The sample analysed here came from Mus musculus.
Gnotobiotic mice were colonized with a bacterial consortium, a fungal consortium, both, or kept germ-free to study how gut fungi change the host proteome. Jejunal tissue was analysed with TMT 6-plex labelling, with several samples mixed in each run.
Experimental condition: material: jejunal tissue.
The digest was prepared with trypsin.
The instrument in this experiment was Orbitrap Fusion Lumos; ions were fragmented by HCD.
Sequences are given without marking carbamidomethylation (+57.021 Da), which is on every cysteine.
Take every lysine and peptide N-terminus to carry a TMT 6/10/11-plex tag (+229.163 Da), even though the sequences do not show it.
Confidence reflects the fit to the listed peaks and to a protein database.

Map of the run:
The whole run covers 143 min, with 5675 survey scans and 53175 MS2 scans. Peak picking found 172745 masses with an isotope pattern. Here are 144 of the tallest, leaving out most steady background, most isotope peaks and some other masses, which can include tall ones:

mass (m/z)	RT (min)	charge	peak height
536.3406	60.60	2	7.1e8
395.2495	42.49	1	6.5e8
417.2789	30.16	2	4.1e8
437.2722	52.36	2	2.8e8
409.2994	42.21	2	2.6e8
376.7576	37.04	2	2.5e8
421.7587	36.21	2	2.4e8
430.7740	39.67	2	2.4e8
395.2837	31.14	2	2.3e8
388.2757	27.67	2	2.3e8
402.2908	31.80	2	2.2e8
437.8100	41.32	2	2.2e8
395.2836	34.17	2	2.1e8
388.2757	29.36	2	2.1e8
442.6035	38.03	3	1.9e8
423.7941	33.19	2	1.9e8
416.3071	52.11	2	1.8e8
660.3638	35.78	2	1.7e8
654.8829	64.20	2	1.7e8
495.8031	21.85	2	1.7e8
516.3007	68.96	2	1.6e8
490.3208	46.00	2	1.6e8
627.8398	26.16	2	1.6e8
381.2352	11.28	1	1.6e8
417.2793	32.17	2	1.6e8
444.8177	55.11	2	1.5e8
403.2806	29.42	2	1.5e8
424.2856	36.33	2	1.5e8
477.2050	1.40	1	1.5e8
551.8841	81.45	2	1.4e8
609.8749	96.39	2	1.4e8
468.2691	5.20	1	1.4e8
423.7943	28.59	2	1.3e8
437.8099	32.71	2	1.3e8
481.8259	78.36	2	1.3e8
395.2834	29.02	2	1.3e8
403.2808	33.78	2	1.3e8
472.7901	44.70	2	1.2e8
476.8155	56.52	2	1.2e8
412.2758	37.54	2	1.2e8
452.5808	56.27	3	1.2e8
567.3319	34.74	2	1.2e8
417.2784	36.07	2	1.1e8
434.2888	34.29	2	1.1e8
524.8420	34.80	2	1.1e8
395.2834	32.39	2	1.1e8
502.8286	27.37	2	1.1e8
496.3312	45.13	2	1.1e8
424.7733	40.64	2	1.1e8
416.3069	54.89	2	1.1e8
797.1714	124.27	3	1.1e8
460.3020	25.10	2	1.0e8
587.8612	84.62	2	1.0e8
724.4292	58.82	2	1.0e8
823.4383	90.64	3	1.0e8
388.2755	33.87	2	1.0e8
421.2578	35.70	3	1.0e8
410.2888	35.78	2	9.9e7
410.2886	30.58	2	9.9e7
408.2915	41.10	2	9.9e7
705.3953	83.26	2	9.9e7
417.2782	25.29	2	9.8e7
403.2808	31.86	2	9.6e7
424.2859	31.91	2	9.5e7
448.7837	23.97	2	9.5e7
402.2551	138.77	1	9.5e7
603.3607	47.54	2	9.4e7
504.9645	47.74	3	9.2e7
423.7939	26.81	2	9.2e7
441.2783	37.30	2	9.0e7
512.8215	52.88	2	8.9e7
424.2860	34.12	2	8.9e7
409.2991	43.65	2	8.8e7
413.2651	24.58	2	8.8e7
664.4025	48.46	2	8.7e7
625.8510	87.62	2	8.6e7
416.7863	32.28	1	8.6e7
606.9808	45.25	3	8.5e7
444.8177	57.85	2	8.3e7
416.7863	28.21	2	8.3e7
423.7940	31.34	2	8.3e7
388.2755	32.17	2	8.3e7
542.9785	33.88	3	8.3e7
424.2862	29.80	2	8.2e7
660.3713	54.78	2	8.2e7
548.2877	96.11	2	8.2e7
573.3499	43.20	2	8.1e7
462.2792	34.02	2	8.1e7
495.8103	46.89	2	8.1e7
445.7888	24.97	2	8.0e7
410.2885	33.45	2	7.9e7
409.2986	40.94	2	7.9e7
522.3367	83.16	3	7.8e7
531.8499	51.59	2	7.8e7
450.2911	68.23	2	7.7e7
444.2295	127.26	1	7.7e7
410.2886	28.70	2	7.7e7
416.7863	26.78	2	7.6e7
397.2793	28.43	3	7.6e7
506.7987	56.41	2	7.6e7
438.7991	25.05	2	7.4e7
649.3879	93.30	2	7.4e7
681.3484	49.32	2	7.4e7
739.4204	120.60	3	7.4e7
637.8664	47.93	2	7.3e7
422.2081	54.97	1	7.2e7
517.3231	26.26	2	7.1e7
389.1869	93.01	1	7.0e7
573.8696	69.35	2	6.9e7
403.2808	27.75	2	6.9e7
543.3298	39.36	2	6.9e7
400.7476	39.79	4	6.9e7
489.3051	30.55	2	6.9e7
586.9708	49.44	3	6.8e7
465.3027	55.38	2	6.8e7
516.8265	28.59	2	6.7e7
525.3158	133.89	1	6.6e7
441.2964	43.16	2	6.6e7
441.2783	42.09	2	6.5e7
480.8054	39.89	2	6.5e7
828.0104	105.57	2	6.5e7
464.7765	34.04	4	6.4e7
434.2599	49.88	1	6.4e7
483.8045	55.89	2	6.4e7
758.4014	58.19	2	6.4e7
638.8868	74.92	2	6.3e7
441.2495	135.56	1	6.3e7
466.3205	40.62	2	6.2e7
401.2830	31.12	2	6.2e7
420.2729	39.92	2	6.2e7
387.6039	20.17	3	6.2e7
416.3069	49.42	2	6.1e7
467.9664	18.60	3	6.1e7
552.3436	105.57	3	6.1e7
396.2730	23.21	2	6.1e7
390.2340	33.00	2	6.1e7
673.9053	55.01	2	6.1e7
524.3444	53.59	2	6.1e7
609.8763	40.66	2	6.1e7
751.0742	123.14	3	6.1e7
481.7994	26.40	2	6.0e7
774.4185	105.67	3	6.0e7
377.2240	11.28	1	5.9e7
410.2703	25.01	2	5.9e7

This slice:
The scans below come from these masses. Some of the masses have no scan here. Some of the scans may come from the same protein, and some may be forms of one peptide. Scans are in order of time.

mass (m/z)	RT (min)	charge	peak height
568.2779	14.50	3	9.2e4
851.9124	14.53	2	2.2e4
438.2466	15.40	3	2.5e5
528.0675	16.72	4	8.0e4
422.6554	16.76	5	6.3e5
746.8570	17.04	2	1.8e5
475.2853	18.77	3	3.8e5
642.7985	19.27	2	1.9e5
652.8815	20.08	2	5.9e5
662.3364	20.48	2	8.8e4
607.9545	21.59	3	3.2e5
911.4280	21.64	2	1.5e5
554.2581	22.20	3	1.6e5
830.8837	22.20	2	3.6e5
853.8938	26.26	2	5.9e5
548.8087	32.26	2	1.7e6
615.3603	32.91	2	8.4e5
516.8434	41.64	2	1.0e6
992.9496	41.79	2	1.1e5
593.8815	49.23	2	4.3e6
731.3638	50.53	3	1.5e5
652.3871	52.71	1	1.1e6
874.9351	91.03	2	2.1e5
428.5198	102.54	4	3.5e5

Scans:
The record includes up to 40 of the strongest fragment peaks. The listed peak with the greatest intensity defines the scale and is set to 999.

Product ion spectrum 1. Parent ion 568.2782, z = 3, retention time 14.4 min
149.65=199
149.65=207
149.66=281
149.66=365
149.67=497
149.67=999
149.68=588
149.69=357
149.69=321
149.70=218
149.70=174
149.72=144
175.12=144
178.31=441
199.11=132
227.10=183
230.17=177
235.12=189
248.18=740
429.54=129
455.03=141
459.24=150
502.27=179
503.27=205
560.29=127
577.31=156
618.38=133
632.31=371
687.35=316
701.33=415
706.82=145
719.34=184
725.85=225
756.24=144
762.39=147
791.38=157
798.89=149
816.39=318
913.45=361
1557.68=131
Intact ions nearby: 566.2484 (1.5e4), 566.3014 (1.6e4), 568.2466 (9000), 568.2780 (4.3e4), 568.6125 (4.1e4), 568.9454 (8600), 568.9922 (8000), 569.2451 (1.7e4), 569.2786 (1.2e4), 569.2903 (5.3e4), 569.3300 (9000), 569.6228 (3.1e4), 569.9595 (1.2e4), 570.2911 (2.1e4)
Fragment matches: 175.12 y1; 502.27 y4; 687.35 y6; 816.39 y7; 913.45 y8; 503.27 b3; 632.31 b4; 719.34 b5; 701.33 b5-H2O; 230.17 cleaved tag
Top candidate: EGSESAPEGQAQQR
Conf.: confident

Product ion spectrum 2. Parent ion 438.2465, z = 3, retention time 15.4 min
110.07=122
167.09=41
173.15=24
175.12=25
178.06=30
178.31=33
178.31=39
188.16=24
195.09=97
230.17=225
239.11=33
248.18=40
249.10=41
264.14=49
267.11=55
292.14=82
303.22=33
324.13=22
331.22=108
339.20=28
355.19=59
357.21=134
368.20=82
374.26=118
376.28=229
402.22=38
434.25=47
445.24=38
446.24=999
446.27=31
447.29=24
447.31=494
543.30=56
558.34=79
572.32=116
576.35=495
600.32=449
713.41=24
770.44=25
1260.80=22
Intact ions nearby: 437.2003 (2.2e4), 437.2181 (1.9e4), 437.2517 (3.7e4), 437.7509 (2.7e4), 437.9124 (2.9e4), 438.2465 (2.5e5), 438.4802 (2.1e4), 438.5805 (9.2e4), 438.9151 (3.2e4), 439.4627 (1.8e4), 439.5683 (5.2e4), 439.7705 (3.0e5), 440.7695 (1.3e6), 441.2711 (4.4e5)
Fragment matches: 376.28 y1; 447.31 y2; 576.35 y3; 713.41 y4; 357.21 y4++; 770.44 y5; 434.25 y6++; 331.22 b1; 446.24 b2; 543.30 b3; 600.32 b4; 558.34 y3-H2O; 303.22 a1; 572.32 a4; 167.09 internal GH-CO; 195.09 internal GH; 239.11 internal HE-CO; 249.10 internal HE-H2O; 267.11 internal HE; 292.14 internal PGH; 324.13 internal GHE; 110.07 Imm-H; 230.17 cleaved tag
Top candidate: TDPGHEAK
Conf.: confident

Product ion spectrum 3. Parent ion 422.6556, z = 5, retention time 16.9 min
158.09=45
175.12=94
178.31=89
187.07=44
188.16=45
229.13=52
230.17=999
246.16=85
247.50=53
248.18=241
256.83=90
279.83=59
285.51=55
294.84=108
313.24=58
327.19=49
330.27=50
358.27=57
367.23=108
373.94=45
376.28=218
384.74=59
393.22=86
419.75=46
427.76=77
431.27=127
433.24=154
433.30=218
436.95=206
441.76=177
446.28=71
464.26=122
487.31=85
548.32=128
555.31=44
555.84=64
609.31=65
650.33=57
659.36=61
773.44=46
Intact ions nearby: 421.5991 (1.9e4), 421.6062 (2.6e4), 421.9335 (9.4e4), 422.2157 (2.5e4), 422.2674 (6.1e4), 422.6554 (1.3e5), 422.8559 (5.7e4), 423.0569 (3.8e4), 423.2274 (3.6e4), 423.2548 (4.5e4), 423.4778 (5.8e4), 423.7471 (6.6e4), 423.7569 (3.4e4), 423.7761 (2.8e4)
Fragment matches: 376.28 y1; 433.30 y2; 548.32 y3; 773.44 y5; 384.74 b4++; 256.83 b4+++; 441.76 b5++; 294.84 b5+++; 327.19 b6+++; 446.28 b7+++; 358.27 y1-H2O; 659.36 y4-NH3; 433.24 b5-NH3++; 230.17 cleaved tag
Top candidate: RRPENPKPQDGK
Conf.: fairly confident

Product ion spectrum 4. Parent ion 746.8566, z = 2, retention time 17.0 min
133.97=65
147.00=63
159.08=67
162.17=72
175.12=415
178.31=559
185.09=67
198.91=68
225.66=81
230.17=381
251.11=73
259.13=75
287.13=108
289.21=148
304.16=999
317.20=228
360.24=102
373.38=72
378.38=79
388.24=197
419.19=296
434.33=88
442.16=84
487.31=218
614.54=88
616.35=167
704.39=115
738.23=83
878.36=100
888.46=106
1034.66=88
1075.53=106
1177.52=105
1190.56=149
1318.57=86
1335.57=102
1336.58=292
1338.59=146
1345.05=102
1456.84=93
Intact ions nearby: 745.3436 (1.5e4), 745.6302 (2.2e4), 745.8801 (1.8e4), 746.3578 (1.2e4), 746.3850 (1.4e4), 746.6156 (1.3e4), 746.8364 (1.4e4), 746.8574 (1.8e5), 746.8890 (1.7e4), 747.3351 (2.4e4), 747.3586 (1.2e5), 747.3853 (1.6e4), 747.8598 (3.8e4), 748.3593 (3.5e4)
Fragment matches: 175.12 y1; 304.16 y2; 419.19 y3; 317.20 b1; 388.24 b2; 487.31 b3; 616.35 b4; 888.46 b7; 287.13 y2-NH3; 289.21 a1; 360.24 a2; 230.17 cleaved tag
Top candidate: SAVESGQADDER
Conf.: confident

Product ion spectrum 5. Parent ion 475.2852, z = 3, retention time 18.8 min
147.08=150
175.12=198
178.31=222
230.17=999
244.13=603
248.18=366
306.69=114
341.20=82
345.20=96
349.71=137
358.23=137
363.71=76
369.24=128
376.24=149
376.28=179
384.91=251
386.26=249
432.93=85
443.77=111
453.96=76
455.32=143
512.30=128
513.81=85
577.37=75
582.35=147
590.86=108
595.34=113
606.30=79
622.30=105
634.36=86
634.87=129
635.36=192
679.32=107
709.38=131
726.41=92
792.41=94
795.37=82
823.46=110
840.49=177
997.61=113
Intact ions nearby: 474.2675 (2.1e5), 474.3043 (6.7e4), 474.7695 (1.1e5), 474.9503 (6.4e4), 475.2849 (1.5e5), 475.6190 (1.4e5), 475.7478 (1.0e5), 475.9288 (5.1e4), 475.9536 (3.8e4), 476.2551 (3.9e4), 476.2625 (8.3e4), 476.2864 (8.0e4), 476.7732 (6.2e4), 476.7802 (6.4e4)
Fragment matches: 147.08 y1; 244.13 y2; 306.69 b3++; 726.41 b4; 363.71 b4++; 823.46 b5; 590.86 b6++; 595.34 b3-NH3; 709.38 b4-NH3; 582.35 b6-NH3++; 230.17 cleaved tag
Top candidate: RPENPKPQ
Conf.: confident

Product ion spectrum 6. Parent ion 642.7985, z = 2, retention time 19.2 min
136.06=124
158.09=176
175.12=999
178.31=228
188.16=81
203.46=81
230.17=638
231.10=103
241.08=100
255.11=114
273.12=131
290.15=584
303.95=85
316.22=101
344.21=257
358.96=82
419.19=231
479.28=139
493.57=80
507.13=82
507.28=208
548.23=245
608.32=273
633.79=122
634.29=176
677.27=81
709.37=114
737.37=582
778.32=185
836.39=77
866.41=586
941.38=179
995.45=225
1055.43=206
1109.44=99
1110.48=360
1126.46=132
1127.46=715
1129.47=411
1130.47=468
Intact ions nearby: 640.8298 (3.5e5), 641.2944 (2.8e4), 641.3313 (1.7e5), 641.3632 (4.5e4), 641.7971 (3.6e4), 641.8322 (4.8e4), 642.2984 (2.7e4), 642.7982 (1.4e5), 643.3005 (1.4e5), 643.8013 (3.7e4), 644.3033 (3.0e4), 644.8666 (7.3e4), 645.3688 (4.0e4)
Fragment matches: 175.12 y1; 290.15 y2; 419.19 y3; 548.23 y4; 677.27 y5; 778.32 y6; 941.38 y7; 344.21 b1; 507.28 b2; 608.32 b3; 737.37 b4; 866.41 b5; 995.45 b6; 1110.48 b7; 158.09 y1-NH3; 273.12 y2-NH3; 316.22 a1; 479.28 a2; 709.37 a4; 633.79 prec-H2O++; 634.29 prec-NH3++; 231.10 internal TE; 230.17 cleaved tag
Top candidate: NYTEEEDR
Conf.: confident

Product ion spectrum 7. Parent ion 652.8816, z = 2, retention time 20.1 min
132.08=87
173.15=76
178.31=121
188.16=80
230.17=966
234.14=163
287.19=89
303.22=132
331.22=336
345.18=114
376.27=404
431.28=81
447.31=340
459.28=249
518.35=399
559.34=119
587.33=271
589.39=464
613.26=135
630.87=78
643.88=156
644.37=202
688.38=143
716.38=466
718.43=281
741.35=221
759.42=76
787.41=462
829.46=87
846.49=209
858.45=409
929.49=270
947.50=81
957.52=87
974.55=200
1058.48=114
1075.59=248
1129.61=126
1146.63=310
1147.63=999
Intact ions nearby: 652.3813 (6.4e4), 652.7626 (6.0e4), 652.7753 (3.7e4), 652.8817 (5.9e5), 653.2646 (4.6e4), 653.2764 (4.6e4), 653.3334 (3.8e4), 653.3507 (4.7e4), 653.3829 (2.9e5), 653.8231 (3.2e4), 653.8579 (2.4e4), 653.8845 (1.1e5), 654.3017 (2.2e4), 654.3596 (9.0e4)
Fragment matches: 376.27 y1; 447.31 y2; 518.35 y3; 589.39 y4; 718.43 y5; 846.49 y6; 974.55 y7; 331.22 b1; 459.28 b2; 587.33 b3; 716.38 b4; 787.41 b5; 858.45 b6; 929.49 b7; 829.46 y6-NH3; 957.52 y7-NH3; 303.22 a1; 431.28 a2; 559.34 a3; 688.38 a4; 759.42 a5; 643.88 prec-H2O++; 644.37 prec-NH3++; 230.17 cleaved tag
Top candidate: TQQEAAAK
Conf.: confident

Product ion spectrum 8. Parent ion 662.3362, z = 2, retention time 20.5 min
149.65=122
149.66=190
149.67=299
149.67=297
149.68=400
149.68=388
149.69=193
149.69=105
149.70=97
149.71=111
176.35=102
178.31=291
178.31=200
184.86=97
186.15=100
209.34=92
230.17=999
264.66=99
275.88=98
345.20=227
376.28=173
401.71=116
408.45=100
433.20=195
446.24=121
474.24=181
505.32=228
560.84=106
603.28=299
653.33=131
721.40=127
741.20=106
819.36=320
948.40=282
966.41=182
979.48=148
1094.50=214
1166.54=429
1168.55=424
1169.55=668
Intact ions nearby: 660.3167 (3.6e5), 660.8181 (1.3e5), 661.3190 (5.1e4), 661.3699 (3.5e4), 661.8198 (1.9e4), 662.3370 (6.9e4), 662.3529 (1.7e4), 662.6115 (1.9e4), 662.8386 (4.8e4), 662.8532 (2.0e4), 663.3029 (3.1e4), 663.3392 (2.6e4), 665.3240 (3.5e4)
Fragment matches: 376.28 y1; 505.32 y2; 721.40 y4; 979.48 y6; 345.20 b1; 474.24 b2; 603.28 b3; 819.36 b5; 948.40 b6; 446.24 a2; 653.33 prec-H2O++; 230.17 cleaved tag
Top candidate: DEESEEK
Conf.: fairly confident

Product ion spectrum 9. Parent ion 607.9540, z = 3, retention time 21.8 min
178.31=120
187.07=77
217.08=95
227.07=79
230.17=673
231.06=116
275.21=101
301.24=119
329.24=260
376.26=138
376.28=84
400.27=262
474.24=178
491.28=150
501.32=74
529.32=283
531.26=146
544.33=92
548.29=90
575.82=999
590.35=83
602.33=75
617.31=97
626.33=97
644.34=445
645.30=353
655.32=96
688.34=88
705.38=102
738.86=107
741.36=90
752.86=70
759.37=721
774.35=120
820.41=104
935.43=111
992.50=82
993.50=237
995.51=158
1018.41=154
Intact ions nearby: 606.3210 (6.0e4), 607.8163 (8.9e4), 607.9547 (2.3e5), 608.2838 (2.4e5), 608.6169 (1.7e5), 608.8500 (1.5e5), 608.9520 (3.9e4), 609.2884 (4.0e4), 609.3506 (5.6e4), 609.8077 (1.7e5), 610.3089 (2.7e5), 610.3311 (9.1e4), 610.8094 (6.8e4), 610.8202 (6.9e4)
Fragment matches: 474.24 b2; 531.26 b3; 645.30 b4; 774.35 b5; 1018.41 b7; 688.34 b8++; 752.86 b9++; 187.07 y2-NH3; 617.31 a4; 230.17 cleaved tag
Top candidate: EDGNEEDKENQG
Conf.: confident

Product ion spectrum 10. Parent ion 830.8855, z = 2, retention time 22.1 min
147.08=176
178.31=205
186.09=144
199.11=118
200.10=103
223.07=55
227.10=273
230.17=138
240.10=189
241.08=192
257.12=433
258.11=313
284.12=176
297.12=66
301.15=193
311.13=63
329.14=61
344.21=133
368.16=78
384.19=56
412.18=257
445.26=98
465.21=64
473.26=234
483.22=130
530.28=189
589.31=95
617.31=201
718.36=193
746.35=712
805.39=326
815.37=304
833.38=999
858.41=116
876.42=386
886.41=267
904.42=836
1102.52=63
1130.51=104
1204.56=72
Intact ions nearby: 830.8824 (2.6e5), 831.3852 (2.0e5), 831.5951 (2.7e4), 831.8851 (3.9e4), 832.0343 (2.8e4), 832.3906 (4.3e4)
Fragment matches: 147.08 y1; 344.21 b1; 473.26 b2; 530.28 b3; 617.31 b4; 746.35 b5; 833.38 b6; 904.42 b7; 1130.51 b9; 257.12 y2-H2O; 258.11 y2-NH3; 329.14 y3-NH3; 815.37 b6-H2O; 886.41 b7-H2O; 445.26 a2; 589.31 a4; 718.36 a5; 805.39 a6; 876.42 a7; 1102.52 a9; 186.09 internal GQ; 199.11 internal PE-CO; 200.10 internal QA; 227.10 internal PE; 284.12 internal PEG; 412.18 internal PEGQ; 483.22 internal PEGQA; 230.17 cleaved tag
Top candidate: NEGSESAPEGQAQQ
Conf.: confident

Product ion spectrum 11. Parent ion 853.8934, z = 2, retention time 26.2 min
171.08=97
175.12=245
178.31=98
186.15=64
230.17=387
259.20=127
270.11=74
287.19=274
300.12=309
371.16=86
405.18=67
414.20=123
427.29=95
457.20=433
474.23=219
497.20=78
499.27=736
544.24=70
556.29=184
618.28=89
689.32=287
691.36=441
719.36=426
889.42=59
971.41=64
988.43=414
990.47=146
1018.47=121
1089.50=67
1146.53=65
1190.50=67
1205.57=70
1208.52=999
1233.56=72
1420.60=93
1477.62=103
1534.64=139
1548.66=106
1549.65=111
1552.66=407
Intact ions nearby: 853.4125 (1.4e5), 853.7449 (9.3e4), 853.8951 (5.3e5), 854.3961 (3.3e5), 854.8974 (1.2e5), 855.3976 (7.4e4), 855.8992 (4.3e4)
Fragment matches: 175.12 y1; 474.23 y4; 618.28 y6; 689.32 y7; 988.43 y10; 1208.52 y12; 1420.60 y14; 287.19 b1; 499.27 b3; 556.29 b4; 719.36 b5; 889.42 b7; 1018.47 b8; 1089.50 b9; 1146.53 b10; 1233.56 b11; 457.20 y4-NH3; 544.24 y5-NH3; 971.41 y10-NH3; 1190.50 y12-H2O; 259.20 a1; 691.36 a5; 990.47 a8; 1205.57 a11; 171.08 internal P(ox)G; 270.11 internal PDG; 300.12 internal P(ox)GE; 371.16 internal P(ox)GEA; 230.17 cleaved tag
Top candidate: GPDGYP(ox)GEAGSP(ox)GER
Conf.: leaning

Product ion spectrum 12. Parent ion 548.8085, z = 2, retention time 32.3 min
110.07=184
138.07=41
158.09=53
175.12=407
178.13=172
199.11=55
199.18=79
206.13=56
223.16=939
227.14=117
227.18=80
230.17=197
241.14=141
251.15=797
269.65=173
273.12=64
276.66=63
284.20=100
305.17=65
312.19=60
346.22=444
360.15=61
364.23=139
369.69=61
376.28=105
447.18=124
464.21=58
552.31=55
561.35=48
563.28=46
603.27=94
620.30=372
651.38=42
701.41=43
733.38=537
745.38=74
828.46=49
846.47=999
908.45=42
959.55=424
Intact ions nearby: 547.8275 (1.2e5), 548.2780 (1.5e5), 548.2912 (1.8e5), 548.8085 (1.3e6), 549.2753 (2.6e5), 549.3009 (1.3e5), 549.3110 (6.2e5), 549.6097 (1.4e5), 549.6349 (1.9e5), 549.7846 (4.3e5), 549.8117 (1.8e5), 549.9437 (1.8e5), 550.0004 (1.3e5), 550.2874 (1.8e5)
Fragment matches: nothing assigned
Top candidate: no confident match

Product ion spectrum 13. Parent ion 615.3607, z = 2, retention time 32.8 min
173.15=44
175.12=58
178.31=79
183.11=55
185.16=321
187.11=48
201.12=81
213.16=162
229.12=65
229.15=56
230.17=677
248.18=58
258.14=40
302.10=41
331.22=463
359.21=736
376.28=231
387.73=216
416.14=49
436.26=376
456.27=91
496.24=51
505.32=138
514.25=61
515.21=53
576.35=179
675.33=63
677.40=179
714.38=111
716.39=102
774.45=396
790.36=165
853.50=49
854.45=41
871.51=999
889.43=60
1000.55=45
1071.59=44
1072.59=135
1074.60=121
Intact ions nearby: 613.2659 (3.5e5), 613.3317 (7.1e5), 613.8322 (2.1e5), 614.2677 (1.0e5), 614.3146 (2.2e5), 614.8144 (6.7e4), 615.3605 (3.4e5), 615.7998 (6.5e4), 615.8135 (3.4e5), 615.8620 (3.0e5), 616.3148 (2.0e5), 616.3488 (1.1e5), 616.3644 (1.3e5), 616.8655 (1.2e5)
Fragment matches: 376.28 y1; 505.32 y2; 576.35 y3; 677.40 y4; 774.45 y5; 387.73 y5++; 871.51 y6; 436.26 y6++; 359.21 b1; 456.27 b2; 854.45 b6; 853.50 y6-H2O; 331.22 a1; 496.24 internal PPTAE; 230.17 cleaved tag
Top candidate: EPPTAEK
Conf.: confident

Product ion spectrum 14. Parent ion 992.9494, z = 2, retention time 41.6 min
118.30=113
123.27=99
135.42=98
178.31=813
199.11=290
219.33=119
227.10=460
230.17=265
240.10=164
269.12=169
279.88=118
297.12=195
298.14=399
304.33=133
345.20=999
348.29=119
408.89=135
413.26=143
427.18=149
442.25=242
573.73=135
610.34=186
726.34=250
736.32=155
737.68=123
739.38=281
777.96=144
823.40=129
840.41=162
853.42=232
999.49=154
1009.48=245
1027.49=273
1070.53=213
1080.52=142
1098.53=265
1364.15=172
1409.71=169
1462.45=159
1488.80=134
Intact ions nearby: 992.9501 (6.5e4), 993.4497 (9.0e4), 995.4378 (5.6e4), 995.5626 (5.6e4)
Fragment matches: 345.20 b1; 442.25 b2; 610.34 b4; 739.38 b5; 853.42 b6; 1027.49 b8; 1098.53 b9; 1009.48 b8-H2O; 1080.52 b9-H2O; 999.49 a8; 1070.53 a9; 298.14 internal PAE; 427.18 internal PEAE; 230.17 cleaved tag
Top candidate: DPPAENSSAPEAEQGGAE
Conf.: fairly confident

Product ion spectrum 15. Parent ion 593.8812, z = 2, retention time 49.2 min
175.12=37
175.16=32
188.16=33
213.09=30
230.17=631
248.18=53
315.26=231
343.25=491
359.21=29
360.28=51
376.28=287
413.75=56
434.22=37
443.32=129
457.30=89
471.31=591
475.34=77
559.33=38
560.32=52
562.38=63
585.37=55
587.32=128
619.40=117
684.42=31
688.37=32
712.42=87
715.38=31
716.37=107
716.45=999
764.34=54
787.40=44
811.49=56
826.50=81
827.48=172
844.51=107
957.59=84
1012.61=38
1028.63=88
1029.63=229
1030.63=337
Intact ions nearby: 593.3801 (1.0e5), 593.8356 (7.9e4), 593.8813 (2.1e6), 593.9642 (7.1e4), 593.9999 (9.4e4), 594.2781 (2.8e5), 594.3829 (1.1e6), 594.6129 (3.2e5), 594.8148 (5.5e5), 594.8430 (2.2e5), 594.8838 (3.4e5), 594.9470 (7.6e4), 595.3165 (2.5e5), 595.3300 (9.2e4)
Fragment matches: 376.28 y1; 475.34 y2; 562.38 y3; 619.40 y4; 716.45 y5; 844.51 y6; 343.25 b1; 471.31 b2; 712.42 b5; 811.49 b6; 826.50 y6-H2O; 827.48 y6-NH3; 413.75 y6-H2O++; 315.26 a1; 443.32 a2; 684.42 a5; 585.37 prec-NH3++; 230.17 cleaved tag
Top candidate: LQPGSVK
Conf.: confident

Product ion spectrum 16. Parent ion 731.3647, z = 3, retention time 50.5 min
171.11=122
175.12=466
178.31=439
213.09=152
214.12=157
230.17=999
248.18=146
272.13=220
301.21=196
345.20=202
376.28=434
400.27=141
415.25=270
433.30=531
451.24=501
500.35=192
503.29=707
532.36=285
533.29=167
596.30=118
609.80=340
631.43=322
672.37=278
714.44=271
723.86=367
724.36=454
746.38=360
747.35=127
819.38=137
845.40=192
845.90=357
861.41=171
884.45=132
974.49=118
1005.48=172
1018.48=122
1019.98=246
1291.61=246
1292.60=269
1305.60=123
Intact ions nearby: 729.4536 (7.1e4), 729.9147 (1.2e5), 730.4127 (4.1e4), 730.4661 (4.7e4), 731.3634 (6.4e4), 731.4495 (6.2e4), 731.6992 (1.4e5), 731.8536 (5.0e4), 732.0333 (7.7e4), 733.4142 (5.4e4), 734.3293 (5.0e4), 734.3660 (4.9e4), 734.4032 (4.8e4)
Fragment matches: 175.12 y1; 503.29 y4; 746.38 y6; 861.41 y7; 974.49 y8; 1291.61 y11; 301.21 b1; 533.29 b3; 345.20 b4++; 451.24 b6++; 609.80 b9++; 723.86 b11++; 845.40 b13++; 272.13 y2-NH3; 672.37 b4-NH3; 884.45 b6-NH3; 213.09 internal PD; 230.17 cleaved tag; 724.36 b11++ iso1; 845.90 b13++ iso1; 1292.60 y11 iso1
Top candidate: ATMRPDSTEIDQDTINR
Conf.: confident

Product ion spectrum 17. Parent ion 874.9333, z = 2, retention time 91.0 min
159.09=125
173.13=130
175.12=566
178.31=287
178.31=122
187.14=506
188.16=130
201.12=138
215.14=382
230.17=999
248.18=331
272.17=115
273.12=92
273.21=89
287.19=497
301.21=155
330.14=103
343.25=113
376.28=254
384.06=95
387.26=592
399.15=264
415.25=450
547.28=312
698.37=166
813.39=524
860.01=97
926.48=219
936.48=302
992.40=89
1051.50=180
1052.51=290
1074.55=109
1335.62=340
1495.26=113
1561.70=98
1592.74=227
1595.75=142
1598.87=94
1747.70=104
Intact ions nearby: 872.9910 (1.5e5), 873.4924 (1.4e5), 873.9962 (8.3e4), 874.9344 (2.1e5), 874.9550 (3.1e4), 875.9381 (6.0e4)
Fragment matches: 175.12 y1; 547.28 y5; 936.48 y8; 1051.50 y9; 287.19 b1; 415.25 b2; 698.37 b5; 813.39 b6; 926.48 b7; 273.12 y2-NH3; 330.14 y3-NH3; 387.26 a2; 173.13 internal SI-CO; 201.12 internal SI; 399.15 internal PADD; 230.17 cleaved tag
Top candidate: GQPADDIFESIGDR
Conf.: confident

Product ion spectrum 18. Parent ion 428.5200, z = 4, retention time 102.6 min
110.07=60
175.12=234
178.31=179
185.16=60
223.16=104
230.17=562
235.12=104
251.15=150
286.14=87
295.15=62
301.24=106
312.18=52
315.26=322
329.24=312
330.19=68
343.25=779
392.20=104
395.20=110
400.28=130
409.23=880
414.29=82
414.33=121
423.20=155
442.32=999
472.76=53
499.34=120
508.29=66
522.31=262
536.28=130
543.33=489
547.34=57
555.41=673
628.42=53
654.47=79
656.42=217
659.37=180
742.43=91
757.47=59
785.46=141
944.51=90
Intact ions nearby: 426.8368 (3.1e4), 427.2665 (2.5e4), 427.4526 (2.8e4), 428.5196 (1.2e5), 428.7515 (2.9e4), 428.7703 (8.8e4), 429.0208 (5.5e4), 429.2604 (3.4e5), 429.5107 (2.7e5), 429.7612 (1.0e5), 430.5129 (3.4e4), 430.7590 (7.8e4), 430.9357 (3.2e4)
Fragment matches: 175.12 y1; 312.18 y2; 409.23 y3; 522.31 y4; 659.37 y5; 330.19 y5++; 944.51 y8; 472.76 y8++; 343.25 b1; 442.32 b2; 555.41 b3; 654.47 b4; 295.15 y2-NH3; 392.20 y3-NH3; 315.26 a1; 414.33 a2; 223.16 internal LH-CO; 235.12 internal PH; 251.15 internal LH; 286.14 internal LGD; 423.20 internal GDLH; 110.07 Imm-H; 230.17 cleaved tag
Top candidate: LVLVLGDLHIPHR
Conf.: confident

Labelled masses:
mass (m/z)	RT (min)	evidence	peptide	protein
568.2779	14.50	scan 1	EGSESAPEGQAQQR	Ybx1
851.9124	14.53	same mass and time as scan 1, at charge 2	EGSESAPEGQAQQR	Ybx1
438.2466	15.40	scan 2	TDPGHEAK	C3
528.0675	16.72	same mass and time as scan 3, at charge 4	RRPENPKPQDGK	Ybx1
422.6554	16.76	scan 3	RRPENPKPQDGK	Ybx1
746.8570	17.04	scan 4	SAVESGQADDER	Igbp1 (or a close relative)
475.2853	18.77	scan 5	RPENPKPQ	Ybx1
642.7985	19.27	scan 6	NYTEEEDR	Smarca5 (or a close relative)
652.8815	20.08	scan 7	TQQEAAAK	Lman1
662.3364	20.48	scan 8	DEESEEK	Igbp1
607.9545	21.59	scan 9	EDGNEEDKENQG	Ybx1
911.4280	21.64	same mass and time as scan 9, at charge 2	EDGNEEDKENQG	Ybx1
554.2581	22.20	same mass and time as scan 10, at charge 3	NEGSESAPEGQAQQ	Ybx1
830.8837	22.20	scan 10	NEGSESAPEGQAQQ	Ybx1
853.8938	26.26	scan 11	GPDGYP(ox)GEAGSP(ox)GER (uncertain)	Col6a2, if the peptide is right
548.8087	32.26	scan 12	not assigned	-
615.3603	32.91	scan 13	EPPTAEK	Lman1
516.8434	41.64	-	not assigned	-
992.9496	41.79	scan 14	DPPAENSSAPEAEQGGAE	Ybx1
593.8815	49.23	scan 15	LQPGSVK	C3 (or a close relative)
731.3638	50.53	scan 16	ATMRPDSTEIDQDTINR	Col6a2
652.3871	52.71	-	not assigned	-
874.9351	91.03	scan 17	GQPADDIFESIGDR	Lman1
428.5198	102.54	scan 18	LVLVLGDLHIPHR	Vps29

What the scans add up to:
- Scans 1, 3, 5, 9, 10 and 14: 6 peptides of Y-box-binding protein 1 (Ybx1, P62960). These scans cover residues 169-183, 255-266, 288-299 and 305-322 of its 322 residues.
- Scans 2 and 15: 2 peptides of Complement C3 (C3, P01027). These scans cover residues 479-486 and 1472-1478 of its 1663 residues. 1 of the peptides could also come from a close relative.
- Scans 4 and 8: 2 peptides of Immunoglobulin-binding protein 1 (Igbp1, Q61249). These scans cover residues 178-189 and 308-314 of its 340 residues. 1 of the peptides could also come from a close relative.
- Scans 7, 13 and 17: 3 peptides of Protein ERGIC-53 (Lman1, Q9D0F3). These scans cover residues 281-287, 324-337 and 507-514 of its 517 residues.